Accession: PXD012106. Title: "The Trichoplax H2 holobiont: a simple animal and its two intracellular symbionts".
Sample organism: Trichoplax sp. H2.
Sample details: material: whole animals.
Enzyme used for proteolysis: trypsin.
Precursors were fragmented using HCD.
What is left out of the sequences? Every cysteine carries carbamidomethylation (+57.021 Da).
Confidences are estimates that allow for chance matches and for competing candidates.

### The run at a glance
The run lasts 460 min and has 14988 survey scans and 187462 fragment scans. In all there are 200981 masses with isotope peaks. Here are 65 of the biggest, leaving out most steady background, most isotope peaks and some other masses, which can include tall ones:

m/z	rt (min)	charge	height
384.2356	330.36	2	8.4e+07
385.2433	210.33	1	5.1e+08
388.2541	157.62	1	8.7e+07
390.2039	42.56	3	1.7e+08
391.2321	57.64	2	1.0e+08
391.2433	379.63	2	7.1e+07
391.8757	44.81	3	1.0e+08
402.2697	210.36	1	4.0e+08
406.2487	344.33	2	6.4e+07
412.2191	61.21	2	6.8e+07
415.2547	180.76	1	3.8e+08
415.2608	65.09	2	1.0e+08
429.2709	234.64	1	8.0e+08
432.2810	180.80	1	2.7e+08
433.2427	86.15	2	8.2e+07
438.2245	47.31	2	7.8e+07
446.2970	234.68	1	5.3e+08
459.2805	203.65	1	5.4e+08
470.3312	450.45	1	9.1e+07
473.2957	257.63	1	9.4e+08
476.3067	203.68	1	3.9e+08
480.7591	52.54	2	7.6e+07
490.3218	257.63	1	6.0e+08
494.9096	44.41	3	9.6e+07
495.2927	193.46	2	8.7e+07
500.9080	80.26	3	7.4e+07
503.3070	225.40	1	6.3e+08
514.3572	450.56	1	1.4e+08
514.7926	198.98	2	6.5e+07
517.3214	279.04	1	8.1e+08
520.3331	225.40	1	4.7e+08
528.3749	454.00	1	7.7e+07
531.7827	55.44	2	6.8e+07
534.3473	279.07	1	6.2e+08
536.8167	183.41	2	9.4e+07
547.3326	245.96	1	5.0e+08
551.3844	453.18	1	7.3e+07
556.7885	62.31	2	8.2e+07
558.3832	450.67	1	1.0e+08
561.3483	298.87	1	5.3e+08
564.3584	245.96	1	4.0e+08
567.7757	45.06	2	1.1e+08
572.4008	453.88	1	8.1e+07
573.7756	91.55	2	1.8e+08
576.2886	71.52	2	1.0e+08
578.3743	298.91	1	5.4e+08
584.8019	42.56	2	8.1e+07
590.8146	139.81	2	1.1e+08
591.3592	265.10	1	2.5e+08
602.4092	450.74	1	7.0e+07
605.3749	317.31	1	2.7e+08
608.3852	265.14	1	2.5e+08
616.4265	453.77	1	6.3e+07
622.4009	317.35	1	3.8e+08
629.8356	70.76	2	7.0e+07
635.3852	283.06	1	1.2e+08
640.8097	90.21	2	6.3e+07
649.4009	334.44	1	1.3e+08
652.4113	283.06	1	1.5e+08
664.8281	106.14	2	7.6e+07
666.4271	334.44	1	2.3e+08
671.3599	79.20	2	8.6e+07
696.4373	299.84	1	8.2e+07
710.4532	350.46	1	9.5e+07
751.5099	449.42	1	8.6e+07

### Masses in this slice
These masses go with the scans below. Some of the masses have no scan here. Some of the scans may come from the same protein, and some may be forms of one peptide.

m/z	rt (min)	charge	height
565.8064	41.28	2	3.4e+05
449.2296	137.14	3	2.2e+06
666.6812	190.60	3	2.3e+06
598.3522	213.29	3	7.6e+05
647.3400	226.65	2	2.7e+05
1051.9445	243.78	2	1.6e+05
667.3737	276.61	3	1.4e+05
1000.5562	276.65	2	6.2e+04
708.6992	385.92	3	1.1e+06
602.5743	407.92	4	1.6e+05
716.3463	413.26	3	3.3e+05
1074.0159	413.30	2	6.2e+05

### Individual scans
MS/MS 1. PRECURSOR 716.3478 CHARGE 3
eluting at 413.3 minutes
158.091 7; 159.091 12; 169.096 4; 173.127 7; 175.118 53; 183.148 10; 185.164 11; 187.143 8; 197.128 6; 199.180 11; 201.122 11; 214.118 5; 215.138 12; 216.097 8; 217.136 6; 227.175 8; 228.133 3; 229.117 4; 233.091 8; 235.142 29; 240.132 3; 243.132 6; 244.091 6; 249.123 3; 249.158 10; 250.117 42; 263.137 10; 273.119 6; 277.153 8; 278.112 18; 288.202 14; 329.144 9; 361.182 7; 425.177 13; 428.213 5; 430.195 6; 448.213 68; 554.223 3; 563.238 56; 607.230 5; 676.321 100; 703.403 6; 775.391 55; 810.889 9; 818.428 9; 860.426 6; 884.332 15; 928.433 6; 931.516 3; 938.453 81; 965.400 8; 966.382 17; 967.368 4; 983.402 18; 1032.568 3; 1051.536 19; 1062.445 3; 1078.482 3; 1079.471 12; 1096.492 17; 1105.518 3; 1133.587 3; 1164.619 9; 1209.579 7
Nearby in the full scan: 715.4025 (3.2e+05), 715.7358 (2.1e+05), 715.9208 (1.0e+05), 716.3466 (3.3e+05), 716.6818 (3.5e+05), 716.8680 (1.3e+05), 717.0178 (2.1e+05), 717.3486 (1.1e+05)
Best hit: NYFENTDVLIYVIDSADR (99%)
Protein: ADP-ribosylation factor-like protein 3 (TRIADDRAFT_60721, B3S972, Trichoplax adhaerens)
Explained peaks: 175.12: y1, 361.18: y3, 448.21: y4, 563.24: y5, 676.32: y6, 775.39: y7, 938.45: y8, 1051.54: y9, 1164.62: y10, 278.11: b2, 425.18: b3, 554.22: b4, 884.33: b7, 983.40: b8, 1096.49: b9, 1209.58: b10, 158.09: y1-NH3, 273.12: y2-NH3, 216.10: y4-NH3^2+, 965.40: b8-H2O, 966.38: b8-NH3, 1078.48: b9-H2O, 1079.47: b9-NH3, 250.12: a2, 199.18: int(LI-CO), 201.12: int(ID-CO), 227.18: int(LI), 229.12: int(ID), 235.14: int(YV-CO), 244.09: int(EN), 249.16: int(IY-CO), 263.14: int(YV), 277.15: int(IY)

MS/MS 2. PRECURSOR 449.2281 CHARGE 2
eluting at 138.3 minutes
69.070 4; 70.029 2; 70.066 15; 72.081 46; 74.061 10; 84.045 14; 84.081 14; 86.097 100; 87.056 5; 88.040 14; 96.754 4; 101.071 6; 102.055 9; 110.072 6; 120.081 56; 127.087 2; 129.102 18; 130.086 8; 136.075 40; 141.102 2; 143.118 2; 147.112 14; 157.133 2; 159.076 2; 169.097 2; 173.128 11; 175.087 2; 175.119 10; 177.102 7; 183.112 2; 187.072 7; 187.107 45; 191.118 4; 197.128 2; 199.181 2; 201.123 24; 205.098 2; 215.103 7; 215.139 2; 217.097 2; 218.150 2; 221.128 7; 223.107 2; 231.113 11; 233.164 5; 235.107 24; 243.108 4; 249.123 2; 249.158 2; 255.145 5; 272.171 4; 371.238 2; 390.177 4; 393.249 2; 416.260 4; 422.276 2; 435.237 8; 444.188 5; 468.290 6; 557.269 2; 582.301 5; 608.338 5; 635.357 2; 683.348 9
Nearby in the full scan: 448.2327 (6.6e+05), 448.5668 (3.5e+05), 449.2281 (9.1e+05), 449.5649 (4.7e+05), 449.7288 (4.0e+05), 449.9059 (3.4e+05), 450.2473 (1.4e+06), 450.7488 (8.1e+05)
Best hit: DVTFYPR (70%)
Protein: Asparagine--tRNA ligase, cytoplasmic (TRIADDRAFT_38262, B3S7Y6, Trichoplax adhaerens), if the peptide is right
Explained peaks: 175.12: y1, 272.17: y2, 435.24: y3, 582.30: y4, 683.35: y5, 215.10: b2, 255.15: y2-NH3, 88.04: a1, 187.11: a2, 173.13: int(VT-CO), 183.11: int(VT-H2O), 201.12: int(VT), 221.13: int(TF-CO), 231.11: int(TF-H2O), 249.12: int(TF), 70.07: immonium P, 72.08: immonium V, 74.06: immonium T, 120.08: immonium F, 136.08: immonium Y

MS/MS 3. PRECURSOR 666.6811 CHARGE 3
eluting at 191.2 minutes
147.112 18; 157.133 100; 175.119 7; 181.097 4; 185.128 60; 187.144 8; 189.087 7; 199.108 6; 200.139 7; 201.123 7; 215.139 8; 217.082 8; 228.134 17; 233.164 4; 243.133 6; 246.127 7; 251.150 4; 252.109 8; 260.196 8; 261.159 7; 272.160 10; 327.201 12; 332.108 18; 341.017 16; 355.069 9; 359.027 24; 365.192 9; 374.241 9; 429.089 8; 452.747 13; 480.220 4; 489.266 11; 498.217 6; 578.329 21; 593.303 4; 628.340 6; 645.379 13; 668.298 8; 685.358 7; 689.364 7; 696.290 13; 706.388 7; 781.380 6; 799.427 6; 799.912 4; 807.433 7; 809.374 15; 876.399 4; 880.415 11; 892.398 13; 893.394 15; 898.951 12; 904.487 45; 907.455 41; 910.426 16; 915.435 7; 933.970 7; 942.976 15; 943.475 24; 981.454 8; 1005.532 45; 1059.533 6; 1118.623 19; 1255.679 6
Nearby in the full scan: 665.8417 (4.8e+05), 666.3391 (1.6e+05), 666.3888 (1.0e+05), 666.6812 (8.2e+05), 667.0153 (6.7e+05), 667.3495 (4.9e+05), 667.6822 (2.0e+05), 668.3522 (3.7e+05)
Best hit: LASEDINHITPTQGFNIK (99%)
Protein: ADP-ribosylation factor-like protein 3 (TRIADDRAFT_60721, B3S972, Trichoplax adhaerens)
Explained peaks: 147.11: y1, 260.20: y2, 374.24: y3, 261.16: y4^2+, 578.33: y5, 706.39: y6, 807.43: y7, 904.49: y8, 452.75: y8^2+, 1005.53: y9, 1118.62: y10, 1255.68: y11, 628.34: y11^2+, 685.36: y12^2+, 799.43: y14^2+, 907.46: y16^2+, 942.98: y17^2+, 185.13: b2, 272.16: b3, 880.42: b8, 689.36: y6-NH3, 898.95: y16-NH3^2+, 933.97: y17-H2O^2+, 498.22: b5-H2O, 157.13: a2, 181.10: int(TP-H2O), 187.14: int(IT-CO), 189.09: int(SE-CO), 199.11: int(TP), 200.14: int(IN-CO), 215.14: int(IT), 217.08: int(SE), 228.13: int(IN), 251.15: int(HI), 252.11: int(NH), 332.11: int(SED), 365.19: int(INH), 480.22: int(DINH), 943.48: y17^2+ isotope

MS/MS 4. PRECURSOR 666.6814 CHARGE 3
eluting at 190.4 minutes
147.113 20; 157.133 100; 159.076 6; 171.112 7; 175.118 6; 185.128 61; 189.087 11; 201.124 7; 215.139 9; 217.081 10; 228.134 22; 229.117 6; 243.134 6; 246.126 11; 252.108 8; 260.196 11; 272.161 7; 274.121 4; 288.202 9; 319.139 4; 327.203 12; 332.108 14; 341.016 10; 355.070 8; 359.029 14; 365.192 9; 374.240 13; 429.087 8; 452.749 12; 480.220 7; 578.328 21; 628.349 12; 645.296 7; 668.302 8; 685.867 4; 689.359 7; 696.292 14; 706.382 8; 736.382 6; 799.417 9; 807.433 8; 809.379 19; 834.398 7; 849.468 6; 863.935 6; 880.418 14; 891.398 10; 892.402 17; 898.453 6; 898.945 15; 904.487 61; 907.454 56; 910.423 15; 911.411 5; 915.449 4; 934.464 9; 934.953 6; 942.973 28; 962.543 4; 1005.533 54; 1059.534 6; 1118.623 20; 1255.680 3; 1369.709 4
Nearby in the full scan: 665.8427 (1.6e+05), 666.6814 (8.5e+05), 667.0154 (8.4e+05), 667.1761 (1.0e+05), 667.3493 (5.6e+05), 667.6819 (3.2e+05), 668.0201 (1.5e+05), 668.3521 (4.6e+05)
The same precursor as scan 3. Recurring here: that scan's y8^2+, y9, y10, y11, y11^2+, y14^2+, y16^2+ and y17^2+.
Best hit: LASEDINHITPTQGFNIK (99%)
Protein: ADP-ribosylation factor-like protein 3 (TRIADDRAFT_60721, B3S972, Trichoplax adhaerens)
Explained peaks: 147.11: y1, 260.20: y2, 374.24: y3, 578.33: y5, 706.38: y6, 807.43: y7, 904.49: y8, 452.75: y8^2+, 1005.53: y9, 1118.62: y10, 1255.68: y11, 628.35: y11^2+, 1369.71: y12, 799.42: y14^2+, 863.94: y15^2+, 907.45: y16^2+, 942.97: y17^2+, 185.13: b2, 272.16: b3, 880.42: b8, 689.36: y6-NH3, 898.45: y16-H2O^2+, 898.95: y16-NH3^2+, 934.46: y17-NH3^2+, 157.13: a2, 159.08: int(AS), 189.09: int(SE-CO), 201.12: int(DI-CO), 215.14: int(IT), 217.08: int(SE), 228.13: int(IN), 229.12: int(DI), 252.11: int(NH), 319.14: int(GFN), 332.11: int(SED), 365.19: int(INH), 480.22: int(DINH), 645.30: int(PTQGFN)

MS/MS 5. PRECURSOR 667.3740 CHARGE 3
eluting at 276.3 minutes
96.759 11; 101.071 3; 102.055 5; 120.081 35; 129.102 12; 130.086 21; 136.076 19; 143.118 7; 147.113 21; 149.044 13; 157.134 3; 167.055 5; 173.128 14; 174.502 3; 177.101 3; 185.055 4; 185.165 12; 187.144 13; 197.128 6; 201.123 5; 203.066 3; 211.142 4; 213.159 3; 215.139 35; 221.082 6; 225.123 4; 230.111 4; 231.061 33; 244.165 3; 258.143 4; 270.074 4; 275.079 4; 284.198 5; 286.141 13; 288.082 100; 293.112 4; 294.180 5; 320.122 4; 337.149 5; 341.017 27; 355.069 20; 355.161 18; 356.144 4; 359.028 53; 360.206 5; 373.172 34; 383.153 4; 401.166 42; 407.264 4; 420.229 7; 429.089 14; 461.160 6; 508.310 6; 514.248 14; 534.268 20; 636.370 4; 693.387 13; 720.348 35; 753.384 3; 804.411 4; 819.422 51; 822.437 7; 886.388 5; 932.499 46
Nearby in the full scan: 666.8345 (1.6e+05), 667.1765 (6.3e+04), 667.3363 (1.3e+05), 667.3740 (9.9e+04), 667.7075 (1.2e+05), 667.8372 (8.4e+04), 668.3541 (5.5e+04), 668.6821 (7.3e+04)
Best hit: LTPPTLVQTQVEGGATLFK (90%)
Protein: Asparagine--tRNA ligase, cytoplasmic (TRIADDRAFT_38262, B3S7Y6, Trichoplax adhaerens)
Explained peaks: 147.11: y1, 294.18: y2, 407.26: y3, 508.31: y4, 636.37: y6, 693.39: y7, 822.44: y8, 215.14: b2, 129.10: y1-H2O, 130.09: y1-NH3, 804.41: y8-H2O, 197.13: b2-H2O, 187.14: a2, 284.20: a3, 101.07: immonium Q, 102.06: immonium E, 120.08: immonium F
Apparently also in the isolation window: DDGLLVWNCIK [z=2] - 231.06: b2, 288.08: b3, 401.17: b4, 420.23: y3, 514.25: b5, 534.27: y4, 720.35: y5, 819.42: y6, 932.50: y7

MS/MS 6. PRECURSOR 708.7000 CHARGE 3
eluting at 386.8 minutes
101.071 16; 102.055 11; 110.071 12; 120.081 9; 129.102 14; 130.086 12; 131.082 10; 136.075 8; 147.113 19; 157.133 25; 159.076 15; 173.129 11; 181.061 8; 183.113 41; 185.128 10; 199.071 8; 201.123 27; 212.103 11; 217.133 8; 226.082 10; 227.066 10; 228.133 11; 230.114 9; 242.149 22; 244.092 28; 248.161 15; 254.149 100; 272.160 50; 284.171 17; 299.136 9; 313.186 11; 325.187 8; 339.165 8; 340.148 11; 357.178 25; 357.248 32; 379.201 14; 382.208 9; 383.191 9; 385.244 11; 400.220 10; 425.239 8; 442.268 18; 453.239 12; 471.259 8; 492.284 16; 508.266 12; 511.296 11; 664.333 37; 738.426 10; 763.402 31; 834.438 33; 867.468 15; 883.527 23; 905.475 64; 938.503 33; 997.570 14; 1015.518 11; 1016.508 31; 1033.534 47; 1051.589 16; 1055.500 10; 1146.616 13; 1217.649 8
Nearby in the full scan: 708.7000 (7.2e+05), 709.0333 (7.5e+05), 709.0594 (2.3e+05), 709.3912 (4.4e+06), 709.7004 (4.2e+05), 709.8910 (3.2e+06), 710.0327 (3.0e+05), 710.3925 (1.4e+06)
Best hit: QDLLSAASASEIAENLNLHK (90%)
Protein: ADP-ribosylation factor-like protein 3 (TRIADDRAFT_60721, B3S972, Trichoplax adhaerens)
Explained peaks: 147.11: y1, 284.17: y2, 511.30: y4, 738.43: y6, 867.47: y7, 938.50: y8, 1051.59: y9, 244.09: b2, 357.18: b3, 129.10: y1-H2O, 130.09: y1-NH3, 226.08: b2-H2O, 227.07: b2-NH3, 339.17: b3-H2O, 340.15: b3-NH3, 1055.50: b11-H2O, 101.07: a1, 212.10: int(SAA-H2O), 230.11: int(SAA), 102.06: immonium E, 110.07: immonium H
Apparently also in the isolation window: ISAIQAAVGDLMTK [z=2] - 201.12: b2, 248.16: y2, 272.16: b3, 379.20: y3, 385.24: b4, 492.28: y4, 664.33: y6, 763.40: y7, 834.44: y8, 905.48: y9, 1033.53: y10, 1146.62: y11, 1217.65: y12

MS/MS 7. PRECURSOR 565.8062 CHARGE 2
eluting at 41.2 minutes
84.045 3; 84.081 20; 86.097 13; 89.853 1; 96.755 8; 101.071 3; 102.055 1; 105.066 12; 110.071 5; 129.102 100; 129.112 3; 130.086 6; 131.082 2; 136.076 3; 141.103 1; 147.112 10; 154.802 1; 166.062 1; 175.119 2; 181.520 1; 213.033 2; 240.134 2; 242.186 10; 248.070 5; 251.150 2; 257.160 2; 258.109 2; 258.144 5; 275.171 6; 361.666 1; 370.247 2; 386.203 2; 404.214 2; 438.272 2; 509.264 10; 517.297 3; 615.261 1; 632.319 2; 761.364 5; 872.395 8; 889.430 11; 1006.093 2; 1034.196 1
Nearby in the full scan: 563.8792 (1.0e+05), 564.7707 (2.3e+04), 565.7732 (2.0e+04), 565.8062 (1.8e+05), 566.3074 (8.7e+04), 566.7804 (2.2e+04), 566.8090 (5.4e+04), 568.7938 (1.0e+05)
Best hit: IKQEDLEQK (99%)
Protein: Nuclear cap-binding protein subunit 3 (TRIADDRAFT_59704, B3S675, Trichoplax adhaerens)
Explained peaks: 147.11: y1, 275.17: y2, 404.21: y3, 517.30: y4, 632.32: y5, 761.36: y6, 889.43: y7, 509.26: y8^2+, 242.19: b2, 370.25: b3, 129.10: y1-H2O, 130.09: y1-NH3, 257.16: y2-H2O, 258.14: y2-NH3, 386.20: y3-H2O, 872.40: y7-NH3, 84.05: immonium E-H2O, 84.08: immonium K-NH3, 86.10: immonium L/I, 101.07: immonium Q, 102.06: immonium E

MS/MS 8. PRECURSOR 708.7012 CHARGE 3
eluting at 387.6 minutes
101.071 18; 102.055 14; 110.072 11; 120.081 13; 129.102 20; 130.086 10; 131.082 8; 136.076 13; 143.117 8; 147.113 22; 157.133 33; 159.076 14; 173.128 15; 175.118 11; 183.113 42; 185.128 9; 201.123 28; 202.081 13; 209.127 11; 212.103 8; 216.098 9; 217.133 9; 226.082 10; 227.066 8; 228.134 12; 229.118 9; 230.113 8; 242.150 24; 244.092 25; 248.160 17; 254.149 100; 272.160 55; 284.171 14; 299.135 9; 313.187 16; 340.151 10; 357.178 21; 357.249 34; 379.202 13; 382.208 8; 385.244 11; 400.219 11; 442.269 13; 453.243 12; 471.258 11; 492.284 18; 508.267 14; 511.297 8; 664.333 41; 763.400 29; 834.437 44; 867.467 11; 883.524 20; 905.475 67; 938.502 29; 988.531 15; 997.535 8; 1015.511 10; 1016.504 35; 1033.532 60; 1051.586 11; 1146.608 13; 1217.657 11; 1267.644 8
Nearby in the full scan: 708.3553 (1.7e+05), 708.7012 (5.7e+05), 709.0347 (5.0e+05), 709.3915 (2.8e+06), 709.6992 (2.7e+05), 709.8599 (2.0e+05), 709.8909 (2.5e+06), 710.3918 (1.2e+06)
The same precursor as scan 6. Shared peaks include that scan's b2, b3, y1, y2, y4, y7, y8 and y9.
Best hit: QDLLSAASASEIAENLNLHK (90%)
Protein: ADP-ribosylation factor-like protein 3 (TRIADDRAFT_60721, B3S972, Trichoplax adhaerens)
Explained peaks: 147.11: y1, 284.17: y2, 511.30: y4, 867.47: y7, 938.50: y8, 1051.59: y9, 244.09: b2, 357.18: b3, 129.10: y1-H2O, 130.09: y1-NH3, 226.08: b2-H2O, 227.07: b2-NH3, 340.15: b3-NH3, 101.07: a1, 216.10: a2, 102.06: immonium E, 110.07: immonium H
Apparently also in the isolation window: ISAIQAAVGDLMTK [z=2] - 201.12: b2, 248.16: y2, 272.16: b3, 379.20: y3, 385.24: b4, 492.28: y4, 664.33: y6, 763.40: y7, 834.44: y8, 905.48: y9, 1033.53: y10, 1146.61: y11, 1217.66: y12

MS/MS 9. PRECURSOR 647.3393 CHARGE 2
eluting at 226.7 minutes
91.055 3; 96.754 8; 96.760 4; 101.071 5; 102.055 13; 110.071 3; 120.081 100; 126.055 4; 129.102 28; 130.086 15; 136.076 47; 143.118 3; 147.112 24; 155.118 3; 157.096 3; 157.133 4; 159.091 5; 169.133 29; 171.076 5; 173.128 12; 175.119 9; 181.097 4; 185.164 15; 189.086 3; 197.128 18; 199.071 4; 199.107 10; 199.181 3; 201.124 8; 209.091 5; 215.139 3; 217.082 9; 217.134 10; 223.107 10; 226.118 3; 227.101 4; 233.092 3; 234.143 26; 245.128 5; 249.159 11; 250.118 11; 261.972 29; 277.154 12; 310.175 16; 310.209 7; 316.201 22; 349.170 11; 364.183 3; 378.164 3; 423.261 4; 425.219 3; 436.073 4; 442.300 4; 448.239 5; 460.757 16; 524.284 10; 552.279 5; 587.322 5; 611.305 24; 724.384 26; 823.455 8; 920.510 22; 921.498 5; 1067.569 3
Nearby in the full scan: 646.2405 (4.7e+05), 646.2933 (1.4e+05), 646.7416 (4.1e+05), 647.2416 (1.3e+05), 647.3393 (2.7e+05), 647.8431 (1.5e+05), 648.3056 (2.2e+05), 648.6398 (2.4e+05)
Best hit: EPFPVIYVDSK (99%)
Protein: Asparagine--tRNA ligase, cytoplasmic (TRIADDRAFT_38262, B3S7Y6, Trichoplax adhaerens)
Explained peaks: 147.11: y1, 234.14: y2, 349.17: y3, 448.24: y4, 611.31: y5, 724.38: y6, 823.46: y7, 920.51: y8, 460.76: y8^2+, 1067.57: y9, 227.10: b2, 129.10: y1-H2O, 130.09: y1-NH3, 209.09: b2-H2O, 552.28: b5-H2O, 102.06: a1, 199.11: a2, 169.13: int(PV-CO), 197.13: int(PV), 217.13: int(PF-CO), 245.13: int(PF), 249.16: int(IY-CO), 277.15: int(IY), 310.21: int(PVI), 378.16: int(YVD), 120.08: immonium F, 136.08: immonium Y

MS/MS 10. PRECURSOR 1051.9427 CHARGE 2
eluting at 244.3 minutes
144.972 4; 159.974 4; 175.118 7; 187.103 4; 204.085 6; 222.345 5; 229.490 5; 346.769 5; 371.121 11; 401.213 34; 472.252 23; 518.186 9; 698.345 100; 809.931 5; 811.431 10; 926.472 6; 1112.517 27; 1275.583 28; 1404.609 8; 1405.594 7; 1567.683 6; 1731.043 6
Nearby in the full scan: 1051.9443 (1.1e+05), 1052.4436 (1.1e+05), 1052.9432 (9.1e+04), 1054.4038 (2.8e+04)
Best hit: DDGTFYEYGEDIPEAPER (99%)
Protein: Asparagine--tRNA ligase, cytoplasmic (TRIADDRAFT_38262, B3S7Y6, Trichoplax adhaerens)
Explained peaks: 175.12: y1, 401.21: y3, 472.25: y4, 698.35: y6, 811.43: y7, 1112.52: y10, 1275.58: y11, 1404.61: y12, 1567.68: y13, 371.12: b4-H2O, 518.19: b5-H2O

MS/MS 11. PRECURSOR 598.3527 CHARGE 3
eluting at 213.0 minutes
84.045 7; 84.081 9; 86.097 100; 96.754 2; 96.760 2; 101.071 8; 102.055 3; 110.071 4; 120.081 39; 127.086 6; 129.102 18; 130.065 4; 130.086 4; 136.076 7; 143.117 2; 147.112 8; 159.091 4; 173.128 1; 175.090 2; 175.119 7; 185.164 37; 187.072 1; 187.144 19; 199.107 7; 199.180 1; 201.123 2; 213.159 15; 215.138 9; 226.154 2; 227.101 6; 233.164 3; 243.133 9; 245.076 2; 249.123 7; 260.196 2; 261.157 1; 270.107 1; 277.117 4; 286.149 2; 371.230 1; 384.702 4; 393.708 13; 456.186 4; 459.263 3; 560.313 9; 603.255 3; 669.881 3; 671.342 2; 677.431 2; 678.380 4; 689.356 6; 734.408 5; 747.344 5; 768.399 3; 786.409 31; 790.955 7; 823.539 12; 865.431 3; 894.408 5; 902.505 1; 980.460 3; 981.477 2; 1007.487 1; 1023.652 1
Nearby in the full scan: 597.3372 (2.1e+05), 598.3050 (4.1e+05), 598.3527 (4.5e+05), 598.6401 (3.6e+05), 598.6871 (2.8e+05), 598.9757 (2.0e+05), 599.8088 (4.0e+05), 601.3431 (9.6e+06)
Best hit: IVIEADESLPKPIQIK (90%)
Protein: Asparagine--tRNA ligase, cytoplasmic (TRIADDRAFT_38262, B3S7Y6, Trichoplax adhaerens)
Explained peaks: 147.11: y1, 260.20: y2, 823.54: y7, 1023.65: y9, 669.88: y12^2+, 734.41: y13^2+, 790.96: y14^2+, 213.16: b2, 129.10: y1-H2O, 130.09: y1-NH3, 371.23: y3-NH3, 185.16: a2, 677.43: int(PKPIQI), 84.05: immonium E-H2O, 84.08: immonium K-NH3, 86.10: immonium L/I, 101.07: immonium Q, 102.06: immonium E
Apparently also in the isolation window: KYPDGWFLPETGVQR [z=3] - 175.12: y1, 459.26: y4, 560.31: y5, 689.36: y6, 747.34: b6, 786.41: y7, 894.41: b7

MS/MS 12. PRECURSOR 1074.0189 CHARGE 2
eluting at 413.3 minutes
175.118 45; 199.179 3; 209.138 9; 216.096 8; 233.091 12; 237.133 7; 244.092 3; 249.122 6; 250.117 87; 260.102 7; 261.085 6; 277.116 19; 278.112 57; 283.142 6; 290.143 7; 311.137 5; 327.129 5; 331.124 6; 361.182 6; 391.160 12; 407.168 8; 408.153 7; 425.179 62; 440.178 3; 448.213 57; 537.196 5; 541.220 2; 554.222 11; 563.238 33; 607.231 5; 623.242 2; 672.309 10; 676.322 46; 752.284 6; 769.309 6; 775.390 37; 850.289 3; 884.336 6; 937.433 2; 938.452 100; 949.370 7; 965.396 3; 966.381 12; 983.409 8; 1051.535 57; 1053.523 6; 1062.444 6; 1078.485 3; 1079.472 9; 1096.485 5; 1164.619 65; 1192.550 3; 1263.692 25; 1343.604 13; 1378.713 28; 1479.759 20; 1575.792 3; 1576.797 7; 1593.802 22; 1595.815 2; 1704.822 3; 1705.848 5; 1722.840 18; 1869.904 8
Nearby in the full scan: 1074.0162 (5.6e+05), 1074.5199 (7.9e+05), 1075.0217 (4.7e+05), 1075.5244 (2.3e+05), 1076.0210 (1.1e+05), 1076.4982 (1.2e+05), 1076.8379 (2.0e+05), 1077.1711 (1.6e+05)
Same neutral mass as scan 1, at another charge and at about the same time. Shared peaks include scan 1's y3, y4, y5, y6, y7, y8, y9 and y10.
Best hit: NYFENTDVLIYVIDSADR (99%)
Protein: ADP-ribosylation factor-like protein 3 (TRIADDRAFT_60721, B3S972, Trichoplax adhaerens)
Explained peaks: 175.12: y1, 290.14: y2, 361.18: y3, 448.21: y4, 563.24: y5, 676.32: y6, 775.39: y7, 938.45: y8, 1051.54: y9, 1164.62: y10, 1263.69: y11, 1378.71: y12, 1479.76: y13, 1593.80: y14, 1722.84: y15, 1869.90: y16, 278.11: b2, 425.18: b3, 554.22: b4, 769.31: b6, 884.34: b7, 983.41: b8, 1096.49: b9, 1575.79: y14-H2O, 1704.82: y15-H2O, 260.10: b2-H2O, 261.09: b2-NH3, 407.17: b3-H2O, 408.15: b3-NH3, 537.20: b4-NH3, 752.28: b6-NH3, 965.40: b8-H2O, 966.38: b8-NH3, 1078.49: b9-H2O, 1192.55: b10-NH3, 250.12: a2, 216.10: int(NT), 244.09: int(EN), 249.12: int(FE-CO), 277.12: int(FE), 283.14: int(YF-CO), 311.14: int(YF), 331.12: int(NTD), 391.16: int(FEN), 440.18: int(YFE)

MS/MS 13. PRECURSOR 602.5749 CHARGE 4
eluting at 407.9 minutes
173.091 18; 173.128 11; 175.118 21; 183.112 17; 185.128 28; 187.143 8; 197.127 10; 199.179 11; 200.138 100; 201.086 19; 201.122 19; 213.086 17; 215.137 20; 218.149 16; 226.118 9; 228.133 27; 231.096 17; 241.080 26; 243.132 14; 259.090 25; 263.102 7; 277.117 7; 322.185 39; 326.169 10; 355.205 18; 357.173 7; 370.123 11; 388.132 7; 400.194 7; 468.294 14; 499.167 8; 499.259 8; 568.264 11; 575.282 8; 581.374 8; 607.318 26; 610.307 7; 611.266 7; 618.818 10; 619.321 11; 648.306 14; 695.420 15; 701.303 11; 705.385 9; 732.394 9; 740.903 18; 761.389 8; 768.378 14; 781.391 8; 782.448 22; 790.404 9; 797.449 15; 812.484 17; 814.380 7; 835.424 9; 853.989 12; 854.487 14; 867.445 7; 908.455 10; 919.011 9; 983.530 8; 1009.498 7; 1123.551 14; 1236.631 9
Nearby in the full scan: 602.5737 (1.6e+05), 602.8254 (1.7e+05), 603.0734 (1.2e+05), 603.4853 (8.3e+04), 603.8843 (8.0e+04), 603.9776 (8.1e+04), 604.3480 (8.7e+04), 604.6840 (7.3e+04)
Best hit: IAEEEELIAKEQELSNLLHAK (99%)
Protein: U3 small nucleolar RNA-associated protein 13 C-terminal domain-containing protein (TRIADDRAFT_23688, B3RW67, Trichoplax adhaerens)
Explained peaks: 218.15: y2, 355.21: y3, 468.29: y4, 581.37: y5, 695.42: y6, 782.45: y7, 705.39: y12^2+, 740.90: y13^2+, 797.45: y14^2+, 853.99: y15^2+, 185.13: b2, 814.38: b7, 200.14: y2-H2O, 201.12: y2-NH3, 732.39: y13-NH3^2+, 619.32: b11-H2O^2+, 322.19: int(LHA), 370.12: int(EEE-H2O), 388.13: int(EEE), 854.49: y15^2+ isotope

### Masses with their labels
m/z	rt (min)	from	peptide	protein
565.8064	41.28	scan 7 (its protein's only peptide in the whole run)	IKQEDLEQK	Nuclear cap-binding protein subunit 3 (B3S675) (rests on one peptide)
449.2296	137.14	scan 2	DVTFYPR (uncertain)	Asparagine--tRNA ligase, cytoplasmic (B3S7Y6), if the peptide is right
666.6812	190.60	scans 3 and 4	LASEDINHITPTQGFNIK	ADP-ribosylation factor-like protein 3 (B3S972)
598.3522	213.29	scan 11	IVIEADESLPKPIQIK	Asparagine--tRNA ligase, cytoplasmic (B3S7Y6)
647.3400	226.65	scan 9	EPFPVIYVDSK	Asparagine--tRNA ligase, cytoplasmic (B3S7Y6)
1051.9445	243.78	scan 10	DDGTFYEYGEDIPEAPER	Asparagine--tRNA ligase, cytoplasmic (B3S7Y6)
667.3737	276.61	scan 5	LTPPTLVQTQVEGGATLFK	Asparagine--tRNA ligase, cytoplasmic (B3S7Y6)
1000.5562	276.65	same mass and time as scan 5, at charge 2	LTPPTLVQTQVEGGATLFK	Asparagine--tRNA ligase, cytoplasmic (B3S7Y6)
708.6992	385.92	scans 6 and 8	QDLLSAASASEIAENLNLHK	ADP-ribosylation factor-like protein 3 (B3S972)
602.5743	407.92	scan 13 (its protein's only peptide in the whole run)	IAEEEELIAKEQELSNLLHAK	U3 small nucleolar RNA-associated protein 13 C-terminal domain-containing protein (B3RW67) (rests on one peptide)
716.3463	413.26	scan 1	NYFENTDVLIYVIDSADR	ADP-ribosylation factor-like protein 3 (B3S972)
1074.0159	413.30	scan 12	NYFENTDVLIYVIDSADR	ADP-ribosylation factor-like protein 3 (B3S972)

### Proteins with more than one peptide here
- Scans 1, 3, 4, 6, 8 and 12: 3 peptides of ADP-ribosylation factor-like protein 3 (TRIADDRAFT_60721, B3S972, Trichoplax adhaerens). These scans cover residues 28-45, 71-88 and 119-138 of its 213 residues.
- Scans 5, 9, 10 and 11: 4 peptides of Asparagine--tRNA ligase, cytoplasmic (TRIADDRAFT_38262, B3S7Y6, Trichoplax adhaerens). These scans cover residues 40-50, 102-117, 269-287 and 409-426 of its 549 residues. Scan 2 may belong here too.